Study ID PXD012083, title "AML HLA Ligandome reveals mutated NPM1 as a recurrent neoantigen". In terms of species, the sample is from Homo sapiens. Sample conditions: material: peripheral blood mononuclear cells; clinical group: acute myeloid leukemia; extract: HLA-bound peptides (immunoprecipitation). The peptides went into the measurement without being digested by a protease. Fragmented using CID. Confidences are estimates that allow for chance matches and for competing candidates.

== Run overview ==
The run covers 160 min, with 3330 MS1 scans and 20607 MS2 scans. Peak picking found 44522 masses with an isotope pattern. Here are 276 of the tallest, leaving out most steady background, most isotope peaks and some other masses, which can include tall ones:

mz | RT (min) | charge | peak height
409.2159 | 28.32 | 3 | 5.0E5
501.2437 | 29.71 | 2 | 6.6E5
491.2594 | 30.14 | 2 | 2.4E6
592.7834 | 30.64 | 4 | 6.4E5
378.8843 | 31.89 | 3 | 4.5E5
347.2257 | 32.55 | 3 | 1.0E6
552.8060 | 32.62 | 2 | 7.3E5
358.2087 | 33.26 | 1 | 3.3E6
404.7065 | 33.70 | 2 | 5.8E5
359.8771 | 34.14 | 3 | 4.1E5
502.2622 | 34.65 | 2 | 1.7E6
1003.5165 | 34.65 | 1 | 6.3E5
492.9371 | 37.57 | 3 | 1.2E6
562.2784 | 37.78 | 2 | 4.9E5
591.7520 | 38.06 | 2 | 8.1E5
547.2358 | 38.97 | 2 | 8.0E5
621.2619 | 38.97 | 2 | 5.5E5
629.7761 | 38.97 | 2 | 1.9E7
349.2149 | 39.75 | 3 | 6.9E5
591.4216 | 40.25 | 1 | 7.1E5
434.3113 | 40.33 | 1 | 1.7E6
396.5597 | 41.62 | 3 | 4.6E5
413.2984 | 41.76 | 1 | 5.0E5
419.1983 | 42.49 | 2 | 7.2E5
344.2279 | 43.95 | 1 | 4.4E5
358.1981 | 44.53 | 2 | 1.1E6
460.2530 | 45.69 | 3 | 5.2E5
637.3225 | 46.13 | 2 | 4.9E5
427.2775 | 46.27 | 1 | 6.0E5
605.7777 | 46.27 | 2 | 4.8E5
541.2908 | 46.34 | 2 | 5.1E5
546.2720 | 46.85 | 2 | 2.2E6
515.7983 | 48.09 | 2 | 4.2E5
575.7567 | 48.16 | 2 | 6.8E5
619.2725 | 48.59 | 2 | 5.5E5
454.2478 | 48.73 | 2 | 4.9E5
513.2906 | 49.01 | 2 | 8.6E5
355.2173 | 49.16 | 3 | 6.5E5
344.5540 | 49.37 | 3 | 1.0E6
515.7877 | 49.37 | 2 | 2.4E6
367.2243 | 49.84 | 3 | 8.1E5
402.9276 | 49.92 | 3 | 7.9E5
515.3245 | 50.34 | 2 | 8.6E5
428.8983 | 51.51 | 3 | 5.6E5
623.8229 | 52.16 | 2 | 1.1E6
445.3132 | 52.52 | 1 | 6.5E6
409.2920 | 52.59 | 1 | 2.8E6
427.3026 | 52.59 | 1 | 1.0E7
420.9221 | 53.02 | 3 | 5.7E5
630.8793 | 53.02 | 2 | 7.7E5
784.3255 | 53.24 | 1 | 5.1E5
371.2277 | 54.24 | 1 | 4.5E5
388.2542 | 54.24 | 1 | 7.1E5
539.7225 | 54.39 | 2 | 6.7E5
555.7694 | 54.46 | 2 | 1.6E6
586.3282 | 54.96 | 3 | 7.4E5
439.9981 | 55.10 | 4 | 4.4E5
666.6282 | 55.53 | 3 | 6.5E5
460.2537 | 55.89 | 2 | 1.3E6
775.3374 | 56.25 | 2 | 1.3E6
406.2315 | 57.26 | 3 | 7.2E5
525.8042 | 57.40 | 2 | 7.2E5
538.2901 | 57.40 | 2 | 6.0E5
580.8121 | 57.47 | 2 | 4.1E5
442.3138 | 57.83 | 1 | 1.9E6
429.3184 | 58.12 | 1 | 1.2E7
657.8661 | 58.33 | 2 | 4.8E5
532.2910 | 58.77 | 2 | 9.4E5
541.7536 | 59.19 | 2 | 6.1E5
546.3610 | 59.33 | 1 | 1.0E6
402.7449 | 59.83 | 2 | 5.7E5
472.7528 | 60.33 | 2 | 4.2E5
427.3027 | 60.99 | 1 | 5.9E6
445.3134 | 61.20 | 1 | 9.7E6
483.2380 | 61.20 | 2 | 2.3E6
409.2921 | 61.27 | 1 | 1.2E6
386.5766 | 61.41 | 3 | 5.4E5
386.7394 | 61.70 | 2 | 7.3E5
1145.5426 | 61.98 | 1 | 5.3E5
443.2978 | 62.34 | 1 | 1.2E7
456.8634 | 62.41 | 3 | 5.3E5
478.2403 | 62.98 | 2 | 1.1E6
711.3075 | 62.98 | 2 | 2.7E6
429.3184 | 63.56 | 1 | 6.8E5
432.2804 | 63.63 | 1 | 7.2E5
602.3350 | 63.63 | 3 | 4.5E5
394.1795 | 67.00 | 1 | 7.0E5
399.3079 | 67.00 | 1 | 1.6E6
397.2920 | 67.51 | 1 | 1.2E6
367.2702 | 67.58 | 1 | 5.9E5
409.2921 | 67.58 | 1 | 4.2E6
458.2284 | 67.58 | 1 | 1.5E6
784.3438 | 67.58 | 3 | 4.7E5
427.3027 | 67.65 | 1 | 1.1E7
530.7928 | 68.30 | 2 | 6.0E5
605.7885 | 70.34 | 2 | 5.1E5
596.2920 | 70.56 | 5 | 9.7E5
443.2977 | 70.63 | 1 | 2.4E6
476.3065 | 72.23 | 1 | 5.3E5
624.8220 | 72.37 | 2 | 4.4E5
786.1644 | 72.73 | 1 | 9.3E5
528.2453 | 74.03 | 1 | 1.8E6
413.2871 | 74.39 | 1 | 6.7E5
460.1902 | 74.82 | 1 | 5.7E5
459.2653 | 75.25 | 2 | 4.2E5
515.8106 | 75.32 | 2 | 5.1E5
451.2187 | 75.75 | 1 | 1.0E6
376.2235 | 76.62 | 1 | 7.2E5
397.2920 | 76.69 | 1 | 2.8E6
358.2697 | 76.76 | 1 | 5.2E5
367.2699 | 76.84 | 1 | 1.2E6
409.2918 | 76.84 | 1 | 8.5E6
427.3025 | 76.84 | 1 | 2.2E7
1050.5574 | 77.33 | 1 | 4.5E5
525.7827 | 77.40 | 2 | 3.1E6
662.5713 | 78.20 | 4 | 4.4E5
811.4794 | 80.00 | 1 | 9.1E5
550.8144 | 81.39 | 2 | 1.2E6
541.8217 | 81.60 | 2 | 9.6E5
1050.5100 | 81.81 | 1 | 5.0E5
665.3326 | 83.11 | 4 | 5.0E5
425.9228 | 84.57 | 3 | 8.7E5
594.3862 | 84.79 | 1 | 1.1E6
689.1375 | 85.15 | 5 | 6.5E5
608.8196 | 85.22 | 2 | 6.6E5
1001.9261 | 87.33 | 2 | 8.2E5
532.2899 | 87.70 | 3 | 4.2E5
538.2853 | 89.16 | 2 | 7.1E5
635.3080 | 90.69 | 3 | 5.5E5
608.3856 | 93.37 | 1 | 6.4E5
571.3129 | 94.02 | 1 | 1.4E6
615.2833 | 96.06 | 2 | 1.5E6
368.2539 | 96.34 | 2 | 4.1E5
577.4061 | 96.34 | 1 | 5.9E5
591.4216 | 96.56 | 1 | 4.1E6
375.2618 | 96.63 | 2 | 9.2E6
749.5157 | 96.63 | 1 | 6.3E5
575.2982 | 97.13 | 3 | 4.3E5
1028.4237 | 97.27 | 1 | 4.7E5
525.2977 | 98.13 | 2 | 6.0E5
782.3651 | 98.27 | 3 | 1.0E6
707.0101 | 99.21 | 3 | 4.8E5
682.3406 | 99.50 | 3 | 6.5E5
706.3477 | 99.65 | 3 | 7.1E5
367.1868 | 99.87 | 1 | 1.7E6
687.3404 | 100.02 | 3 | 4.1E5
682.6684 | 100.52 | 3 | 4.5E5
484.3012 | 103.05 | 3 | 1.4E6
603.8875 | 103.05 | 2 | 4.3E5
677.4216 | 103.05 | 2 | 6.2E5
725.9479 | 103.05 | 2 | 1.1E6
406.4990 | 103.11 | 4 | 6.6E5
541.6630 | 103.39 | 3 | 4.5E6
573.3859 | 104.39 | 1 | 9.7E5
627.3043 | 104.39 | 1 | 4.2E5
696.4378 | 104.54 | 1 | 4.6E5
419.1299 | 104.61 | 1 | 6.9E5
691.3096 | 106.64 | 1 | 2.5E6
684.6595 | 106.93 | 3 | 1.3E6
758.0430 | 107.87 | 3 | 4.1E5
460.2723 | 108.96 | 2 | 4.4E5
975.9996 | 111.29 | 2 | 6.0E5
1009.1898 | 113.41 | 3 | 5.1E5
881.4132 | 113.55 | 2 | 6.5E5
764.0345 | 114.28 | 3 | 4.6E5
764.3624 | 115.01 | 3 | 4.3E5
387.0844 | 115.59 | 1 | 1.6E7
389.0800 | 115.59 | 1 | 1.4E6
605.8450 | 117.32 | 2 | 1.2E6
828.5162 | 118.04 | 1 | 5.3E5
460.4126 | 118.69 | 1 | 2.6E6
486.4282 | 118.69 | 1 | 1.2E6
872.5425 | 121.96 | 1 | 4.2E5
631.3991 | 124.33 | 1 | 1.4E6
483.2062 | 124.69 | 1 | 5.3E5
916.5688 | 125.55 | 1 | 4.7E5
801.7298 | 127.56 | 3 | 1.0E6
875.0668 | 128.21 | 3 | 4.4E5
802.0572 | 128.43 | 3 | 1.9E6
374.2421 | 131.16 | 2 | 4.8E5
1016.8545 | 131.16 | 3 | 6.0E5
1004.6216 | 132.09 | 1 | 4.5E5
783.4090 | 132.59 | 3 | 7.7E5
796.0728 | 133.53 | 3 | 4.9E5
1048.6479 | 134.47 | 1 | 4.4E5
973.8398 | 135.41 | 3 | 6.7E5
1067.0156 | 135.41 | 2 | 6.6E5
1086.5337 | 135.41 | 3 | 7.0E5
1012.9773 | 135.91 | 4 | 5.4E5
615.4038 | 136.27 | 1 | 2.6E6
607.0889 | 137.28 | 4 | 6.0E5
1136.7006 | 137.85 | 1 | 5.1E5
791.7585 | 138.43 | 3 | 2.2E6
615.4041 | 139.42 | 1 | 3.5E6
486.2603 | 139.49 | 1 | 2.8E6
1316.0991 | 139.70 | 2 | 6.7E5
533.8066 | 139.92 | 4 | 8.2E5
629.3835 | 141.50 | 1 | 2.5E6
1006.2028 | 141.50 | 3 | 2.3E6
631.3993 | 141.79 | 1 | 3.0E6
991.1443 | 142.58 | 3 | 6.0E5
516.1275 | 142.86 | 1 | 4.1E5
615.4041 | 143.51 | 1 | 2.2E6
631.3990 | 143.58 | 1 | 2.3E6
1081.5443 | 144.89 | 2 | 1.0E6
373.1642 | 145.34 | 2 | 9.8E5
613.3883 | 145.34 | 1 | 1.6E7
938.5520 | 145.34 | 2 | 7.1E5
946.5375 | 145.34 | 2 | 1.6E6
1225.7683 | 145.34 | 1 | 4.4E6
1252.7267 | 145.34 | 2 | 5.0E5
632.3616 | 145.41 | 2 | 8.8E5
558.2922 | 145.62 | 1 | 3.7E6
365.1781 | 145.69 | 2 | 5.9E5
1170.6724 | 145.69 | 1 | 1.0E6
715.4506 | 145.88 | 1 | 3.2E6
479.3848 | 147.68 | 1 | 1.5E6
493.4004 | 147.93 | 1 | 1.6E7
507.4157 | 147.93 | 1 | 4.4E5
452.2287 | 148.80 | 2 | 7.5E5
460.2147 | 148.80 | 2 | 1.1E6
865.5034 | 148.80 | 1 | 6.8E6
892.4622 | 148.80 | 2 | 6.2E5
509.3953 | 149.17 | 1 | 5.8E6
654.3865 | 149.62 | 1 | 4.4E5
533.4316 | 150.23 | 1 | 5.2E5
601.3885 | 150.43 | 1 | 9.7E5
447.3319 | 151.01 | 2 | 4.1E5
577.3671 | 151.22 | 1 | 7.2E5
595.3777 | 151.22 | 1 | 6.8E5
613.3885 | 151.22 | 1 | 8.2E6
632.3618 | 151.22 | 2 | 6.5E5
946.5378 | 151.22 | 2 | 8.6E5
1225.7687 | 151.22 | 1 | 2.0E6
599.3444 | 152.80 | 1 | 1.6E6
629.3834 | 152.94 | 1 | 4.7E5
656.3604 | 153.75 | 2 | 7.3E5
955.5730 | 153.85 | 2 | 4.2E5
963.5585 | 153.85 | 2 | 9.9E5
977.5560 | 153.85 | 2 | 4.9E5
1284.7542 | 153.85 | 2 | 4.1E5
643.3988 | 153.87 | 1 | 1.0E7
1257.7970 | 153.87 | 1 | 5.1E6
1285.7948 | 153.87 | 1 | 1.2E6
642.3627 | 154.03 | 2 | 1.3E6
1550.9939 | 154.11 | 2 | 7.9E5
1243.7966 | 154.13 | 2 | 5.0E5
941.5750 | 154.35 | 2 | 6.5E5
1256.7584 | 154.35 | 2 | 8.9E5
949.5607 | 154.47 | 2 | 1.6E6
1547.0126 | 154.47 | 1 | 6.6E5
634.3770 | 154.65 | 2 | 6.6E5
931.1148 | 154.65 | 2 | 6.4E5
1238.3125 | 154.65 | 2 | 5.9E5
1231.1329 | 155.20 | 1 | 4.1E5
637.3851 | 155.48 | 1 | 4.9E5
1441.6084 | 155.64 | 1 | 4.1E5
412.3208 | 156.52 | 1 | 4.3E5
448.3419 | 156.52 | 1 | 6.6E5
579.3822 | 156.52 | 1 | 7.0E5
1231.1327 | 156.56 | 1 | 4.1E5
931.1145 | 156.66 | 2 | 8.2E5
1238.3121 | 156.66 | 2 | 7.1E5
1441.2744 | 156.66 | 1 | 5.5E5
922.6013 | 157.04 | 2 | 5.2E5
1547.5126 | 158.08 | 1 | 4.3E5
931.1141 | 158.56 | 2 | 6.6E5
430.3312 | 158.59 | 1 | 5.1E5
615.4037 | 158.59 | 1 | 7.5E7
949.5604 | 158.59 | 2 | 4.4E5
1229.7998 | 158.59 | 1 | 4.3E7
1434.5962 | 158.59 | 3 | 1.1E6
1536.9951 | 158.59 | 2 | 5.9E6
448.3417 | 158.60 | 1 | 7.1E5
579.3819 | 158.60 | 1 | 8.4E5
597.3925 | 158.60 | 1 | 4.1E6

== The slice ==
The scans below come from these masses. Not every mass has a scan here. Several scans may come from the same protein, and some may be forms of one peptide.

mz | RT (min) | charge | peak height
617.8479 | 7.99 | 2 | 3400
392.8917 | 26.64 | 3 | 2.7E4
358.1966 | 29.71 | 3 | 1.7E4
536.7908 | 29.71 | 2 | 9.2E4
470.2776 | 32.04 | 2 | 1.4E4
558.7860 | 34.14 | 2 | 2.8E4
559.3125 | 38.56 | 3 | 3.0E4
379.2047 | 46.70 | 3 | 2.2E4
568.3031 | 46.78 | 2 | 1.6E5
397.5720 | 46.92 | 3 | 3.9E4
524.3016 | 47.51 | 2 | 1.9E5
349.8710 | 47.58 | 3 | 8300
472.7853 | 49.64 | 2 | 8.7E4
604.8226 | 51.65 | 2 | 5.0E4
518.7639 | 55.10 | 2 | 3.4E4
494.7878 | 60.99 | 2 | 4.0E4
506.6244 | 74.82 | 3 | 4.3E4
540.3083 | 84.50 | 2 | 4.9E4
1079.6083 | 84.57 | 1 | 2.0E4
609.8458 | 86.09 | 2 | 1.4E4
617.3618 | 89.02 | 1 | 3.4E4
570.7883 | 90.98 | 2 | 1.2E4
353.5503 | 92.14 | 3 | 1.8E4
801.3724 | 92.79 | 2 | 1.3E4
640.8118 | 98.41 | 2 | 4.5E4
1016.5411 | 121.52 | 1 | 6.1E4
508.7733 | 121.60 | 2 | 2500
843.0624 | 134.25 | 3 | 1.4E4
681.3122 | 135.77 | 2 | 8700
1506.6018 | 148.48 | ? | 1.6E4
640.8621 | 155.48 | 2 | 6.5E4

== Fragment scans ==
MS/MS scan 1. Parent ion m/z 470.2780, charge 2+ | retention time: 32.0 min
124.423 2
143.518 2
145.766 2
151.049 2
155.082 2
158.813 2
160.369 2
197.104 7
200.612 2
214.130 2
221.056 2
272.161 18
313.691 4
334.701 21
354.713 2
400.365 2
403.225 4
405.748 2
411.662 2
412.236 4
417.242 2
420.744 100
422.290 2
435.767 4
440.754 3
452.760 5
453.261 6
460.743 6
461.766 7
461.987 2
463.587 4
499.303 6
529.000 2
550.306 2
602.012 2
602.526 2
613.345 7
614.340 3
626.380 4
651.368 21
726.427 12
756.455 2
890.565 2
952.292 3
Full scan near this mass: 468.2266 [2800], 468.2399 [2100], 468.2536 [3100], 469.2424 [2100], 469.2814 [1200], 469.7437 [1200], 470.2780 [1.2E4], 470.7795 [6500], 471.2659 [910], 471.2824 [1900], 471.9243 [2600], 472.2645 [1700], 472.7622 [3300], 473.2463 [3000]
Candidates:
1) GRLNARPGV	0.90
Source protein: Polymerase delta-interacting protein 3 (POLDIP3, Q9BY77)
Peak labels: 651.368 = b6-NH3; 334.701 = b6^2; 272.161 = y3; 726.427 = y7; 613.345 = y6; 461.766 = precursor-NH3^2; 197.104 = b2-NH3; 499.303 = y5; 403.225 = b8-NH3^2; 214.130 = b2

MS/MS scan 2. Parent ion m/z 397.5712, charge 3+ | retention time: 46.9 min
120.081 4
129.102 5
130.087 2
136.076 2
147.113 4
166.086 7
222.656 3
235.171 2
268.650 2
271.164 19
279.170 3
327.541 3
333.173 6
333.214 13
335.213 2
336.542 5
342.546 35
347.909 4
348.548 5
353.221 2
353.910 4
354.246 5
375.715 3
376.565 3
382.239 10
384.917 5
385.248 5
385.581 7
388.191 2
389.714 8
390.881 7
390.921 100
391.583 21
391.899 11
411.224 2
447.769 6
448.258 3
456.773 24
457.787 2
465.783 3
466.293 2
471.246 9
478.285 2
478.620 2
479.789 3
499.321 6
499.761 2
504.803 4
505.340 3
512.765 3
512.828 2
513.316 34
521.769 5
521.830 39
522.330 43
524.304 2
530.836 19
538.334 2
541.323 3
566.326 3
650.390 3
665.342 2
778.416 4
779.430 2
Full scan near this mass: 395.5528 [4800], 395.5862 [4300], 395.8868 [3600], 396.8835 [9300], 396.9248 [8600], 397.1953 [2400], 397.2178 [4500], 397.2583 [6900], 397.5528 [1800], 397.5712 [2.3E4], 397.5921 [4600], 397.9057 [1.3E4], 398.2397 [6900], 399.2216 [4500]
Candidates:
1) RRLDKKDLF	0.95
Source protein: Copine-2 (CPNE2, Q96FN4)
Peak labels: 513.316 = b8^2; 456.773 = b7^2; 271.164 = b4^2; 391.899 = precursor-NH3^3; 166.086 = y1; 447.769 = b7-H2O^2; 120.081 = imm(F); 504.803 = b8-NH3^2; 541.323 = b4; 650.390 = y5; 279.170 = y2; 448.258 = b7-NH3^2; 335.213 = b5^2

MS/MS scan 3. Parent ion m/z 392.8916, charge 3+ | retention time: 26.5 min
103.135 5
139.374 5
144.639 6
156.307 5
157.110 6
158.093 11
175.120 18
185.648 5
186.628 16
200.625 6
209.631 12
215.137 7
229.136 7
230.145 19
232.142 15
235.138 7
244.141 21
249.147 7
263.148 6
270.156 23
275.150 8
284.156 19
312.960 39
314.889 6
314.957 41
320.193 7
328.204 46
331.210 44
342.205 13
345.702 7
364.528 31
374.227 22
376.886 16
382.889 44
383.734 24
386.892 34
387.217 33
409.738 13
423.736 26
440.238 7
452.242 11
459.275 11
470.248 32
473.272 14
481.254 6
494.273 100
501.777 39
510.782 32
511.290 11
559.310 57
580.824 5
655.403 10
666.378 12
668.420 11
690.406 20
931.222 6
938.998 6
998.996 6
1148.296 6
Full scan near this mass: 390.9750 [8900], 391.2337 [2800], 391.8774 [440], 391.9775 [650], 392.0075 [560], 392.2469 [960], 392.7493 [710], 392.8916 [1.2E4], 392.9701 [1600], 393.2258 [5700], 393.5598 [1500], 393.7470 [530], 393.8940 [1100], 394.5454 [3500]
Candidates:
1) RRSSPVYVGR	0.99
Source protein: Protein-glutamine gamma-glutamyltransferase 2 (TGM2, P21980)
Peak labels: 494.273 = y4; 331.210 = y3; 501.777 = b9^2; 386.892 = precursor-H2O^3; 387.217 = precursor-NH3^3; 510.782 = y9^2; 470.248 = b4-NH3; 423.736 = b7^2; 244.141 = b4^2; 690.406 = y6; 284.156 = b5-NH3^2; 175.120 = y1; 232.142 = y2; 473.272 = b8^2; 342.205 = b6^2; 666.378 = b6-NH3; 158.093 = y1-NH3; 345.702 = y6^2; 235.138 = b4-H2O^2; 200.625 = b3^2; 157.110 = b2^2

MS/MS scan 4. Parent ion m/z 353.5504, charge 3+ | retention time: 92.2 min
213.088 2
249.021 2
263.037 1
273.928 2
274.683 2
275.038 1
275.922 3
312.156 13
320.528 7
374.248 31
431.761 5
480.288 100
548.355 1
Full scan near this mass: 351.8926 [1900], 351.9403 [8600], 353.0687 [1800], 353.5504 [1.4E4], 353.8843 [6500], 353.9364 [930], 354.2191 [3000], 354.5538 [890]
Candidates:
1) VPDAKIRIF	0.99
Source protein: Large ribosomal subunit protein uL16 (RPL10, P27635) (or a close relative)
Peak labels: 480.288 = y8^2; 374.248 = y6^2; 312.156 = b3; 320.528 = y8^3; 431.761 = y7^2; 213.088 = internal PD; 274.683 = y4^2; 548.355 = y4

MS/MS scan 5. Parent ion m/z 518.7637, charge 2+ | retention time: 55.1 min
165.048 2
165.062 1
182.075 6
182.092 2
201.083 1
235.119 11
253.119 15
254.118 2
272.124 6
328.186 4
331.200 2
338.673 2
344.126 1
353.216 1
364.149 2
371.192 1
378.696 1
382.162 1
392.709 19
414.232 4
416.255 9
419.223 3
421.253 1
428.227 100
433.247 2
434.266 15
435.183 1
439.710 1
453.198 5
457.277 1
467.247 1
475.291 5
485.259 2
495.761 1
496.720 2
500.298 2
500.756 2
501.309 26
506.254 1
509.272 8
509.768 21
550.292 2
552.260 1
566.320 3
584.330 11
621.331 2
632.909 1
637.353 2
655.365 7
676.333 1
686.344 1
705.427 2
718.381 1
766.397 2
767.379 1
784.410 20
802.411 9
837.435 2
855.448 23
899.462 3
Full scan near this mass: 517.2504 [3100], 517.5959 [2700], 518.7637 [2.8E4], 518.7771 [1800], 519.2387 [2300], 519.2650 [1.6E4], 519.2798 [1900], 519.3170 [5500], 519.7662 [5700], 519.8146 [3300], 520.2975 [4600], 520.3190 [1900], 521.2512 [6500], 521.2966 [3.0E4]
Candidates:
1) HPHLVAEAY	0.99
Source protein: Speckle-type POZ protein (SPOP, O43791)
Peak labels: 428.227 = b8^2; 855.448 = b8; 784.410 = b7; 392.709 = b7^2; 253.119 = y2; 584.330 = b5; 235.119 = b2; 802.411 = y7; 655.365 = b6; 272.124 = internal AEA; 453.198 = y4; 328.186 = b6^2; 566.320 = b5-H2O; 419.223 = b8-H2O^2; 899.462 = y8; 485.259 = b4; 766.397 = b7-H2O; 837.435 = b8-H2O; 364.149 = y3-H2O; 637.353 = b6-H2O; 421.253 = internal HLVA; 467.247 = b4-H2O; 382.162 = y3; 371.192 = internal VAEA

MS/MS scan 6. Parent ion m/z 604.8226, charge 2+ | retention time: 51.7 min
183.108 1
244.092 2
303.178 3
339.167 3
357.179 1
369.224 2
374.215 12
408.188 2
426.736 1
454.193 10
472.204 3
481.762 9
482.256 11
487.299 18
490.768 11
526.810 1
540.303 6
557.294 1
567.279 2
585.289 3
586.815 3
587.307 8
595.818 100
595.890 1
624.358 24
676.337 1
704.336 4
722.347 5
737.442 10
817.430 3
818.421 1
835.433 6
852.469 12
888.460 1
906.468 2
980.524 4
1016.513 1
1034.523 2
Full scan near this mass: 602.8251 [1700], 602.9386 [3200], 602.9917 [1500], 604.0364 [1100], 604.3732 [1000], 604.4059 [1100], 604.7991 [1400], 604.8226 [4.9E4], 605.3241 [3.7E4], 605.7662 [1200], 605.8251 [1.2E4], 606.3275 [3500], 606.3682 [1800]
Candidates:
1) EVQDLHLAQR	0.99
Source protein: Membrane-bound acylglycerophosphatidylinositol O-acyltransferase MBOAT7 (MBOAT7, Q96N66)
Peak labels: 595.818 = precursor-H2O^2; 624.358 = y5; 487.299 = y4; 374.215 = y3; 852.469 = y7; 490.768 = y8^2; 482.256 = y8-NH3^2; 454.193 = b4-H2O; 737.442 = y6; 481.762 = y8-H2O^2; 835.433 = b7; 540.303 = y9^2; 722.347 = b6; 704.336 = b6-H2O; 980.524 = y8; 339.167 = b3-H2O; 303.178 = y2; 472.204 = b4; 585.289 = b5; 369.224 = y6^2; 244.092 = internal QD; 1034.523 = b9; 567.279 = b5-H2O; 906.468 = b8; 426.736 = y7^2; 357.179 = b3; 1016.513 = b9-H2O; 888.460 = b8-H2O; 557.294 = a5

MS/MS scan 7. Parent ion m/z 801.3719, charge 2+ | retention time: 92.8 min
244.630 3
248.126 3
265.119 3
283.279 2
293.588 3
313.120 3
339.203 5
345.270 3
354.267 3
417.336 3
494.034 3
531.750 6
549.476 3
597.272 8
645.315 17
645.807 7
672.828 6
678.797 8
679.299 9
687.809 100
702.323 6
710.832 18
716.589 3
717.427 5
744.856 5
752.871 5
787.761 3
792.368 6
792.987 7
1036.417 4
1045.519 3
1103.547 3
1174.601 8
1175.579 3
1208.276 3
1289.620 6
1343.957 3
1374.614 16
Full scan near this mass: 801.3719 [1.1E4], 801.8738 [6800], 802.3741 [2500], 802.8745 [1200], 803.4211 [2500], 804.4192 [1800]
Candidates:
1) NLPLQNNHTAADMY	0.90
Source protein: Retinoblastoma-associated protein (RB1, P06400)
Peak labels: 687.809 = y12^2; 710.832 = b13^2; 645.315 = b12^2; 1374.614 = y12; 679.299 = y12-NH3^2; 678.797 = y12-H2O^2; 1174.601 = b11; 702.323 = b13-NH3^2; 792.368 = precursor-H2O^2; 1289.620 = b12; 339.203 = internal PLQ; 1036.417 = y9; 313.120 = y2; 1103.547 = b10

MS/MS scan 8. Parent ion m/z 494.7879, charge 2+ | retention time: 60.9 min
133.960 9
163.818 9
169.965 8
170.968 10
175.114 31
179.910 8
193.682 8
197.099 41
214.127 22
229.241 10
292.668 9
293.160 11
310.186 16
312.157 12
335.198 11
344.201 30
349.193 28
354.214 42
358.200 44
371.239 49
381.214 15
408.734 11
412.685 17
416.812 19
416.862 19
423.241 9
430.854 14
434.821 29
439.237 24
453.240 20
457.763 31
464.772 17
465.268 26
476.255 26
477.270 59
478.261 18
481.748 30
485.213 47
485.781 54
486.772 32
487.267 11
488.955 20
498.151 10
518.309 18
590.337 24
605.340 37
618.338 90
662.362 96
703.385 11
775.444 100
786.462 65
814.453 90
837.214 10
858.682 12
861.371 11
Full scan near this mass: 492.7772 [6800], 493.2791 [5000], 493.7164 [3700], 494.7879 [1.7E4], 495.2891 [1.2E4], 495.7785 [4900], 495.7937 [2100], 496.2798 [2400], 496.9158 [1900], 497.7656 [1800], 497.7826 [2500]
Candidates:
1) GRLGSFPVR	0.99
Source protein: Nuclear pore complex protein Nup133 (NUP133, Q8WUM0)
Peak labels: 775.444 = y7; 662.362 = y6; 618.338 = b6; 814.453 = b8; 786.462 = a8; 485.781 = precursor-H2O^2; 371.239 = y3; 358.200 = b7^2; 354.214 = y3-NH3; 605.340 = y5; 457.763 = y8-NH3^2; 349.193 = b7-H2O^2; 590.337 = a6; 214.127 = b2; 518.309 = y4; 310.186 = b3-NH3

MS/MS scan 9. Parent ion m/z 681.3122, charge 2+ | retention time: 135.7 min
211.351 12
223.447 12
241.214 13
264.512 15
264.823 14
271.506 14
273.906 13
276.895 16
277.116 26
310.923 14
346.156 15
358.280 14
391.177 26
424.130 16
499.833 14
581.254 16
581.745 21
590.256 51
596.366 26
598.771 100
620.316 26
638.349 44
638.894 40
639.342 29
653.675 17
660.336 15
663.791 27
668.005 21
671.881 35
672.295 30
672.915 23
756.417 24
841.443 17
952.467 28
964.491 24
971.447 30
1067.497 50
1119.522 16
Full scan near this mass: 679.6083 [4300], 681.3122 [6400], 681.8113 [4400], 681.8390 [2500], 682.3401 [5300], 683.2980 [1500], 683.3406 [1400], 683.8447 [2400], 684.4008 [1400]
Candidates:
1) WGFTKFNADEF	0.99
Source protein: Large ribosomal subunit protein uL16 (RPL10, P27635) (or a close relative)
Peak labels: 598.771 = b10^2; 590.256 = b10-NH3^2; 1067.497 = b9; 971.447 = y8; 952.467 = b8; 620.316 = b5; 391.177 = b3; 277.116 = y2-H2O

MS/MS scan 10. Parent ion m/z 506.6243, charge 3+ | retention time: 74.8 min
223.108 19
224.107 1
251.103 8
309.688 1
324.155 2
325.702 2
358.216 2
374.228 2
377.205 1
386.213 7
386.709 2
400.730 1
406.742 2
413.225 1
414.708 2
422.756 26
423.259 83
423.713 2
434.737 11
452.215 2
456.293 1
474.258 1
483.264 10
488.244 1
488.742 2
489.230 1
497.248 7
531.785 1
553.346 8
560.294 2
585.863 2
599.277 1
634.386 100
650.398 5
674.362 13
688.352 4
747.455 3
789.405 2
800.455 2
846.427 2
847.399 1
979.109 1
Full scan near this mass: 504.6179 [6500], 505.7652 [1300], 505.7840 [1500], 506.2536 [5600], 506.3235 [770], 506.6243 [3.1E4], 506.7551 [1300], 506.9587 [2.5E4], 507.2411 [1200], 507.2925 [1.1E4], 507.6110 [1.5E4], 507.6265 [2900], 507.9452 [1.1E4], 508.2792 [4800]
Candidates:
1) SYPARVPPPPPIAR	0.90
Source protein: Heterogeneous nuclear ribonucleoproteins C1/C2 (HNRNPC, P07910)
Peak labels: 634.386 = y12^2; 423.259 = y12^3; 422.756 = y8^2; 223.108 = a2; 674.362 = b6; 434.737 = b8^2; 483.264 = b9^2; 251.103 = b2; 553.346 = y5; 386.213 = b7^2; 650.398 = y6; 747.455 = y7; 325.702 = y6^2; 374.228 = y7^2; 585.863 = y11^2; 456.293 = y4; 531.785 = b10^2; 474.258 = b9-H2O^2; 377.205 = b7-H2O^2

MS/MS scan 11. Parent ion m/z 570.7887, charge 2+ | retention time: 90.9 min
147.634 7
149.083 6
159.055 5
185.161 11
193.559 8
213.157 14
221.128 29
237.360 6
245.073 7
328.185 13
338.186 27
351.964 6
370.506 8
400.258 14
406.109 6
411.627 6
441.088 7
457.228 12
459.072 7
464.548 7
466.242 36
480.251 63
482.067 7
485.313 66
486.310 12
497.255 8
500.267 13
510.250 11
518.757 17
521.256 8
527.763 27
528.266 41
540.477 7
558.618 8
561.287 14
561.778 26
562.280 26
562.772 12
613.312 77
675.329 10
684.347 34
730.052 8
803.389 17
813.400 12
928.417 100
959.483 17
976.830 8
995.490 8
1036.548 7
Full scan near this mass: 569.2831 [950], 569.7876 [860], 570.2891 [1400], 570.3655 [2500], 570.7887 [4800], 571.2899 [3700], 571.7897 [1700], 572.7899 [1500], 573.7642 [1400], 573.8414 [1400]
Candidates:
1) VLDEAFQRY	0.99
Source protein: Beta-hexosaminidase subunit alpha (HEXA, P06865)
Peak labels: 928.417 = y7; 613.312 = y4; 480.251 = b8^2; 528.266 = b5; 466.242 = y3; 684.347 = y5; 338.186 = y2; 561.778 = precursor-H2O^2; 562.280 = precursor-NH3^2; 959.483 = b8; 803.389 = b7; 213.157 = b2; 328.185 = b3; 813.400 = y6; 457.228 = b4; 510.250 = b5-H2O; 675.329 = b6; 521.256 = y8^2

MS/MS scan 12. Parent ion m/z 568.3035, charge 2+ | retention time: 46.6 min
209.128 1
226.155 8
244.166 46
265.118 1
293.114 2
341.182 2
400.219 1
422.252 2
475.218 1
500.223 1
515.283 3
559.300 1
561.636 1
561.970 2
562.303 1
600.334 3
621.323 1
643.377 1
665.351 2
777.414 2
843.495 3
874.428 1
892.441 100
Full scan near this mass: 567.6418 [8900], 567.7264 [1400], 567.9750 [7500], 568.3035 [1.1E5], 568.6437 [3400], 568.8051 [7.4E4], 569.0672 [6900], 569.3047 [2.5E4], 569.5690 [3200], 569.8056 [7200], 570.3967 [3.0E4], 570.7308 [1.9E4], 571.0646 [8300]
Candidates:
1) YESLKGVDPK	0.99
Source protein: Large ribosomal subunit protein eL29 (RPL29, P47914)
Peak labels: 892.441 = b8; 244.166 = y2; 226.155 = y2-H2O; 843.495 = y8; 515.283 = y5; 777.414 = b7; 422.252 = y8^2; 293.114 = b2; 341.182 = y3-H2O; 559.300 = precursor-H2O^2; 874.428 = b8-H2O; 475.218 = b4-H2O; 400.219 = internal KGVD; 621.323 = b5; 643.377 = y6; 265.118 = a2

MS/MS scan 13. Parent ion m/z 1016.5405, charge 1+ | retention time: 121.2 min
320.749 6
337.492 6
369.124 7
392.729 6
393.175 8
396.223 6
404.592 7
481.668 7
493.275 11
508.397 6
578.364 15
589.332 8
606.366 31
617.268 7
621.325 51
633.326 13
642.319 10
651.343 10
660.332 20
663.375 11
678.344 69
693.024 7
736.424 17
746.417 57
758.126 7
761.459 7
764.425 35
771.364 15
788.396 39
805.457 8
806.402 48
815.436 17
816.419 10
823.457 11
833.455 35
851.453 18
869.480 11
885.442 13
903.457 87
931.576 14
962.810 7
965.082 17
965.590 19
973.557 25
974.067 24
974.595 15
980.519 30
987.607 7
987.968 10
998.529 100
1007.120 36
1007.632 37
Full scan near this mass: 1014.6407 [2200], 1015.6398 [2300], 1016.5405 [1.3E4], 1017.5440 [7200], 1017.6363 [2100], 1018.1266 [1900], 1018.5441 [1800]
Candidates:
1) LPQGPLGTSF	0.99
Source protein: Thioredoxin-interacting protein (TXNIP, Q9H3M7)
Peak labels: 998.529 = precursor-H2O; 903.457 = y9; 678.344 = y7; 746.417 = b8-H2O; 621.325 = y6; 806.402 = y8; 788.396 = y8-H2O; 764.425 = b8; 833.455 = b9-H2O; 606.366 = b6; 660.332 = y7-H2O; 851.453 = b9; 578.364 = a6; 885.442 = y9-H2O; 663.375 = b7; 493.275 = b5; 393.175 = y4-H2O; 589.332 = b6-NH3; 396.223 = b4

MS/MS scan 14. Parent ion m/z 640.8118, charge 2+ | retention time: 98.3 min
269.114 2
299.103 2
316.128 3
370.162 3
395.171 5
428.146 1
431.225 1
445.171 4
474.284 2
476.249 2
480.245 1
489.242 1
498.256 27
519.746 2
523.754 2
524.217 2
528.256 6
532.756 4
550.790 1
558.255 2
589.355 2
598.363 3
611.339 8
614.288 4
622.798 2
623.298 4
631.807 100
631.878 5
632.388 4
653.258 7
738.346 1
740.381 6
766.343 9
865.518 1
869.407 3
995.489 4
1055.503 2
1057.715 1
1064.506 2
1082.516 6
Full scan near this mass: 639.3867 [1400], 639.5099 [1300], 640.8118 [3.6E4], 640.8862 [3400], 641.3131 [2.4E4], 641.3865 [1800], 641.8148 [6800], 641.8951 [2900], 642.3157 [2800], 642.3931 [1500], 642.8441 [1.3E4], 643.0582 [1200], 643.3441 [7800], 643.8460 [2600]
Candidates:
1) QPWEEIKTSY	0.99
Source protein: Ectonucleoside triphosphate diphosphohydrolase 1 (ENTPD1, P49961)
Peak labels: 631.807 = precursor-H2O^2; 498.256 = y4; 766.343 = b6-NH3; 611.339 = y5; 653.258 = b5-NH3; 740.381 = y6; 1082.516 = b9-NH3; 528.256 = y8^2; 395.171 = b3-NH3; 995.489 = b8-NH3; 445.171 = internal WEE; 316.128 = internal WE; 370.162 = y3; 269.114 = y2; 558.255 = internal WEEI; 524.217 = b4-NH3; 1055.503 = y8; 519.746 = y8-NH3^2; 480.245 = y4-H2O

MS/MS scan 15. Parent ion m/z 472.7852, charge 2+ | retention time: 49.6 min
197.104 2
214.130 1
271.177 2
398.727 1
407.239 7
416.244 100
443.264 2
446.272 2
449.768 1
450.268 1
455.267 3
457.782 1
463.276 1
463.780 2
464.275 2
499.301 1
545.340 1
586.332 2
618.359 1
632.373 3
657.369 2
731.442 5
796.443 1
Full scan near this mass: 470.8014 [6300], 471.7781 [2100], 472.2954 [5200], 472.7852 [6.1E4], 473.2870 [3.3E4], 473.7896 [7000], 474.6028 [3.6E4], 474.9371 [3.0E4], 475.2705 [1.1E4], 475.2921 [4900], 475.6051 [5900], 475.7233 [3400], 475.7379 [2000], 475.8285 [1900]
Candidates:
1) GRVSVSARI	0.99
Source protein: Thioredoxin-interacting protein (TXNIP, Q9H3M7)
Peak labels: 407.239 = b8^2; 731.442 = y7; 632.373 = y6; 657.369 = b7; 463.780 = precursor-H2O^2; 446.272 = y4; 197.104 = b2-NH3; 464.275 = precursor-NH3^2; 271.177 = y2-NH3; 586.332 = b6; 499.301 = b5; 398.727 = b8-NH3^2; 545.340 = y5; 214.130 = b2; 796.443 = b8-NH3

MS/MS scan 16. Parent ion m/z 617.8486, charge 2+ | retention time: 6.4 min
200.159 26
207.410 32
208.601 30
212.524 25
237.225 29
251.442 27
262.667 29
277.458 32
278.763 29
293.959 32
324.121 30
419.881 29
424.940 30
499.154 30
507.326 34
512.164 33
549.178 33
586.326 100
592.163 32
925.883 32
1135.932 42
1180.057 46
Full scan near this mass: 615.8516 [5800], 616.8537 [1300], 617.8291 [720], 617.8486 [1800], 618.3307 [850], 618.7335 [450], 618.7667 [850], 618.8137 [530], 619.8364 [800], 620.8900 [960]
Candidates: unknown

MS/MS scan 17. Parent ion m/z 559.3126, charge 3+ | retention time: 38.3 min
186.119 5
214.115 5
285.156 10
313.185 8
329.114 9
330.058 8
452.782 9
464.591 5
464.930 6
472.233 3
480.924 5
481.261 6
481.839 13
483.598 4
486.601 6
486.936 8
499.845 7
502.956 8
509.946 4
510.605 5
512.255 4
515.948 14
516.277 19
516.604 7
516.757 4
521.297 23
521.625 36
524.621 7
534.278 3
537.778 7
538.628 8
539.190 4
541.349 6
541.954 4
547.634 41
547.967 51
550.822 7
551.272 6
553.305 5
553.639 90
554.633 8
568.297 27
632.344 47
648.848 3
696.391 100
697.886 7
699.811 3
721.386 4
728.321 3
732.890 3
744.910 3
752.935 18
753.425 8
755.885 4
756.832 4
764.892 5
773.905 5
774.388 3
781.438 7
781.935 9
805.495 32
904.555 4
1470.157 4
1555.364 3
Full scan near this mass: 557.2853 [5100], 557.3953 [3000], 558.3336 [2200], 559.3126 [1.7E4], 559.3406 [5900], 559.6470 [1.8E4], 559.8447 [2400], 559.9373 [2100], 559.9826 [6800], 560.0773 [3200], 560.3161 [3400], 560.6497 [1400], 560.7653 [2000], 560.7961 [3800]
Candidates:
1) NGIKKPRSQRYESL	0.90
Source protein: Large ribosomal subunit protein eL29 (RPL29, P47914)
Peak labels: 696.391 = y11^2; 553.639 = precursor-NH3^3; 632.344 = y10^2; 568.297 = y9^2; 521.297 = y13^3; 752.935 = y12^2; 285.156 = b3; 781.935 = y13^2 isotope; 781.438 = y13^2; 541.349 = b5; 553.305 = precursor-H2O^3

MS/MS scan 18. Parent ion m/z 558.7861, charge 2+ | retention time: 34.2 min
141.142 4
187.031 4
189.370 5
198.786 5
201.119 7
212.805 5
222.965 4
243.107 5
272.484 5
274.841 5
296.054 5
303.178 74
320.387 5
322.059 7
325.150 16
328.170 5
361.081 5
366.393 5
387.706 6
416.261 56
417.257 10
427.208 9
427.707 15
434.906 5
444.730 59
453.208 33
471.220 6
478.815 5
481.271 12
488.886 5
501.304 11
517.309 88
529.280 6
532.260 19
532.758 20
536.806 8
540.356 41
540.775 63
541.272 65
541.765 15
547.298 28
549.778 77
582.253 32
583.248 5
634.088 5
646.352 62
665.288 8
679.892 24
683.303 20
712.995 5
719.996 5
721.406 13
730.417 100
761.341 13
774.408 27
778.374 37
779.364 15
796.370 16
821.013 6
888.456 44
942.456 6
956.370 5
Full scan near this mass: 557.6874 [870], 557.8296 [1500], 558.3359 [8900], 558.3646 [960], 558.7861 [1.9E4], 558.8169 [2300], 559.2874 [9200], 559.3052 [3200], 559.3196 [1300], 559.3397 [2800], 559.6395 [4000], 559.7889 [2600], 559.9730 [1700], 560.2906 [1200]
Candidates:
1) EVNQETIQR	0.99
Source protein: SS18-like protein 2 (SS18L2, Q9UHA2)
Peak labels: 517.309 = y4; 549.778 = precursor-H2O^2; 303.178 = y2; 646.352 = y5; 444.730 = y7^2; 416.261 = y3; 888.456 = y7; 453.208 = b4-H2O; 582.253 = b5-H2O; 774.408 = y6; 683.303 = b6-H2O; 325.150 = b3-H2O; 471.220 = b4; 387.706 = y6^2; 942.456 = b8; 243.107 = internal NQ

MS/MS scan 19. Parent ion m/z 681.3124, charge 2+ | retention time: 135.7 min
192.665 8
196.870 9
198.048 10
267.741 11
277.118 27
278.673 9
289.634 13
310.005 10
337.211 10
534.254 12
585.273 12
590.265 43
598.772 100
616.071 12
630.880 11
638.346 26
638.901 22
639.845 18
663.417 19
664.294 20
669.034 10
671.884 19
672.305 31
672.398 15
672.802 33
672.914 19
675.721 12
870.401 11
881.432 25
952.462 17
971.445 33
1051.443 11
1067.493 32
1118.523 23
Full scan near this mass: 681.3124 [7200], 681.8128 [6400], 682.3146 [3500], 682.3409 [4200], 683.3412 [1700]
Same precursor as scan 9 and at about the same time. The peaks in common include scan 9's b8, b9, b10^2 and y8.
Candidates:
1) WGFTKFNADEF	0.99
Source protein: Large ribosomal subunit protein uL16 (RPL10, P27635) (or a close relative)
Peak labels: 598.772 = b10^2; 590.265 = b10-NH3^2; 971.445 = y8; 672.802 = precursor-NH3^2; 1067.493 = b9; 672.305 = precursor-H2O^2; 277.118 = y2-H2O; 881.432 = b7; 1118.523 = y9; 952.462 = b8; 534.254 = b9^2; 870.401 = y7

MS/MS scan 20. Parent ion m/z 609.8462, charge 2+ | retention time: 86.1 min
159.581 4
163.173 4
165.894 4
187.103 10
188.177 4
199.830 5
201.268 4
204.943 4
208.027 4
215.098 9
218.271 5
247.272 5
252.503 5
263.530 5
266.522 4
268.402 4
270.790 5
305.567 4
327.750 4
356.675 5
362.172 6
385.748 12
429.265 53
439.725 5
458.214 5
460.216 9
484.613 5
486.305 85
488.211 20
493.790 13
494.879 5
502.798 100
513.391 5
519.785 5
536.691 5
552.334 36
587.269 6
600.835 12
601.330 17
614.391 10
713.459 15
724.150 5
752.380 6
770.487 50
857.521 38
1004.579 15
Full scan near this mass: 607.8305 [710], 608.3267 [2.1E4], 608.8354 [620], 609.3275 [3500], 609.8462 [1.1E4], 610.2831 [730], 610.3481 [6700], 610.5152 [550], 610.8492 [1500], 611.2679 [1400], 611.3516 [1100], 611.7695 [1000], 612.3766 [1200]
Candidates:
1) DVFSGVKPLTR	0.99
Source protein: WASH complex subunit 5 (WASHC5, Q12768)
Peak labels: 502.798 = y9^2; 486.305 = y4; 429.265 = y8^2; 770.487 = y7; 857.521 = y8; 552.334 = y10^2; 488.211 = b5-H2O; 601.330 = precursor-NH3^2; 1004.579 = y9; 713.459 = y6; 493.790 = y9-H2O^2; 385.748 = y7^2; 600.835 = precursor-H2O^2; 614.391 = y5; 215.098 = b2; 362.172 = b3

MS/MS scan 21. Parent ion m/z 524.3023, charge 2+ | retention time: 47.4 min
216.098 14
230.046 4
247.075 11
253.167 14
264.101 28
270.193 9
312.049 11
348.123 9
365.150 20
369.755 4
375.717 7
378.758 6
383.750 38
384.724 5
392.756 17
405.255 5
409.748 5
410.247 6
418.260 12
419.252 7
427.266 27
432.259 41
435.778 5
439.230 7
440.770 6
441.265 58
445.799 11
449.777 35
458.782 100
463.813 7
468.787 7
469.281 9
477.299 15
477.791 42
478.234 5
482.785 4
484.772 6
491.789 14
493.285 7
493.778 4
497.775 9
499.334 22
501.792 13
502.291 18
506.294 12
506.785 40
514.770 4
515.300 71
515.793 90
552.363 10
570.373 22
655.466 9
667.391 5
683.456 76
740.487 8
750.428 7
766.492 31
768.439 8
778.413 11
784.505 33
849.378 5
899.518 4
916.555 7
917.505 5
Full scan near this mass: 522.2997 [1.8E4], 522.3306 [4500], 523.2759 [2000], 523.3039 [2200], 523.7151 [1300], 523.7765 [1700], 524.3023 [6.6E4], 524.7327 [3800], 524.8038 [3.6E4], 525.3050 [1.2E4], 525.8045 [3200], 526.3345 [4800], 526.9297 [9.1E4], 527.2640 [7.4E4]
Candidates:
1) IRTKALTNM	0.99
Source protein: Polymerase delta-interacting protein 3 (POLDIP3, Q9BY77)
Peak labels: 515.793 = precursor-NH3^2; 683.456 = b6; 515.300 = precursor-H2O^2; 441.265 = b8-NH3^2; 383.750 = b7-H2O^2; 449.777 = b8^2; 784.505 = b7; 766.492 = b7-H2O; 264.101 = y2; 570.373 = b5; 499.334 = b4; 365.150 = y3; 392.756 = b7^2; 253.167 = b2-NH3; 216.098 = internal TN; 247.075 = y2-NH3; 778.413 = y7; 552.363 = b5-H2O; 655.466 = a6; 348.123 = y3-NH3; 270.193 = b2; 440.770 = b8-H2O^2; 478.234 = y4

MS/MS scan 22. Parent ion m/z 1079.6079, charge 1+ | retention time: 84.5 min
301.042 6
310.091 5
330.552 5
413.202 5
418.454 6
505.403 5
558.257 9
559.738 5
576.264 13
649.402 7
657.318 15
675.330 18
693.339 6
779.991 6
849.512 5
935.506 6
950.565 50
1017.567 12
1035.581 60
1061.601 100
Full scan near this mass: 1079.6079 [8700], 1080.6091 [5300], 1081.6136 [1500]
Candidates:
1) ETTVYVIVR	0.99
Source protein: Phosphoinositide 3-kinase adapter protein 1 (PIK3AP1, Q6ZUJ8)
Peak labels: 1061.601 = precursor-H2O; 950.565 = y8; 675.330 = b6-H2O; 576.264 = b5-H2O; 649.402 = y5; 693.339 = b6; 849.512 = y7; 413.202 = b4-H2O

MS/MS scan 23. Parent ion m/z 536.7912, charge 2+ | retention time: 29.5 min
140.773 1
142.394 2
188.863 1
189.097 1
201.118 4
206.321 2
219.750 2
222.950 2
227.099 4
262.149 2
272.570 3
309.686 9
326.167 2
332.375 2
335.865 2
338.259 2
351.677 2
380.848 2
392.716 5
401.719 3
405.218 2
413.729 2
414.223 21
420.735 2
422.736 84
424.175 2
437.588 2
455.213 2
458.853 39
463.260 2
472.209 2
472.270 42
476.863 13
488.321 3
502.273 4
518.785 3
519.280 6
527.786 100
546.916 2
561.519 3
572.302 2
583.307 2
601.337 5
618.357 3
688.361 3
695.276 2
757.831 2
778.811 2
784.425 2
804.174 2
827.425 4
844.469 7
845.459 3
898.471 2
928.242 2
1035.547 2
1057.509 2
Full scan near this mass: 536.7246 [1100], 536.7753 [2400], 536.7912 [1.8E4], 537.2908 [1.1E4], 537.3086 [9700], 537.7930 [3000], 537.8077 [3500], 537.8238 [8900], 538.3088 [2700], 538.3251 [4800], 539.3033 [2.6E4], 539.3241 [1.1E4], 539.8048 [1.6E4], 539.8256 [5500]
Candidates:
1) EVPEVTRSR	0.98
Source protein: Phosphoinositide 3-kinase adapter protein 1 (PIK3AP1, Q6ZUJ8)
Peak labels: 527.786 = precursor-H2O^2; 422.736 = y7^2; 472.270 = y8^2; 414.223 = y7-NH3^2; 309.686 = y5^2; 844.469 = y7; 601.337 = y5-NH3; 827.425 = y7-NH3; 502.273 = y4-NH3; 618.357 = y5; 262.149 = y2; 413.729 = y7-H2O^2; 463.260 = y8-H2O^2; 898.471 = b8; 455.213 = b4; 326.167 = b3

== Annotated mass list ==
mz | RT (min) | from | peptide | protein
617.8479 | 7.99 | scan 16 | unassigned | -
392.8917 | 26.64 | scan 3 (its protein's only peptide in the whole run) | RRSSPVYVGR | TGM2 (rests on one peptide)
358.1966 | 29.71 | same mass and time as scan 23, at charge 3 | EVPEVTRSR | PIK3AP1
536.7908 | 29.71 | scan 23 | EVPEVTRSR | PIK3AP1
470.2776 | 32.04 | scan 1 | GRLNARPGV | POLDIP3
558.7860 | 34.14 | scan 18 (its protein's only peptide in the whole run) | EVNQETIQR | SS18L2 (rests on one peptide)
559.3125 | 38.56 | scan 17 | NGIKKPRSQRYESL | RPL29
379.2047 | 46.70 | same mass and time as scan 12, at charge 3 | YESLKGVDPK | RPL29
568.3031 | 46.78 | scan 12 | YESLKGVDPK | RPL29
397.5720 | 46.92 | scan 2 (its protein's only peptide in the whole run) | RRLDKKDLF | CPNE2 (rests on one peptide)
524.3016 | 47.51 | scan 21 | IRTKALTNM | POLDIP3
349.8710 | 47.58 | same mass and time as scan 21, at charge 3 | IRTKALTNM | POLDIP3
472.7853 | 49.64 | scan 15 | GRVSVSARI | TXNIP
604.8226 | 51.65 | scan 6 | EVQDLHLAQR | MBOAT7
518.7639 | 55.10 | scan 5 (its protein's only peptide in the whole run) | HPHLVAEAY | SPOP (rests on one peptide)
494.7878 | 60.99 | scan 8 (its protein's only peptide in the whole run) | GRLGSFPVR | NUP133 (rests on one peptide)
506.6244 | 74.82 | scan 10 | SYPARVPPPPPIAR | HNRNPC
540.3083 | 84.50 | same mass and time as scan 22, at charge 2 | ETTVYVIVR | PIK3AP1
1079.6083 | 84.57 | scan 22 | ETTVYVIVR | PIK3AP1
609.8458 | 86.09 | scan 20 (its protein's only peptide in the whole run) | DVFSGVKPLTR | WASHC5 (rests on one peptide)
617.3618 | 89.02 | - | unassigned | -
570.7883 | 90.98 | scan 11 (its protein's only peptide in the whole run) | VLDEAFQRY | HEXA (rests on one peptide)
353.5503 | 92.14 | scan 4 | VPDAKIRIF | RPL10 (or a close relative)
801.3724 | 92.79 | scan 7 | NLPLQNNHTAADMY | RB1
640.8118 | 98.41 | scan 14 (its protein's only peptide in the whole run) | QPWEEIKTSY | ENTPD1 (rests on one peptide)
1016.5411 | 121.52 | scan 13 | LPQGPLGTSF | TXNIP
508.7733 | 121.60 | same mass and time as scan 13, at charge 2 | LPQGPLGTSF | TXNIP
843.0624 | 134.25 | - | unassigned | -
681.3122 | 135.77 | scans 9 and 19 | WGFTKFNADEF | RPL10 (or a close relative)
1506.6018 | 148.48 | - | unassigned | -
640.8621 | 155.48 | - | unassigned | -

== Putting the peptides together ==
- Scans 1 and 21: 2 peptides of Polymerase delta-interacting protein 3 (POLDIP3, Q9BY77). These scans cover residues 19-27 and 245-253 of its 421 residues.
- Scans 4, 9 and 19: 2 peptides of Large ribosomal subunit protein uL16 (RPL10, P27635). These scans cover residues 26-34 and 171-181 of its 214 residues. Each could also come from a close relative.
- Scans 12 and 17: 2 peptides of Large ribosomal subunit protein eL29 (RPL29, P47914). These scans cover residues 19-38 of its 159 residues.
- Scans 13 and 15: 2 peptides of Thioredoxin-interacting protein (TXNIP, Q9H3M7). These scans cover residues 105-114 and 176-184 of its 391 residues.
- Scans 22 and 23: 2 peptides of Phosphoinositide 3-kinase adapter protein 1 (PIK3AP1, Q6ZUJ8). These scans cover residues 191-199 and 750-758 of its 805 residues.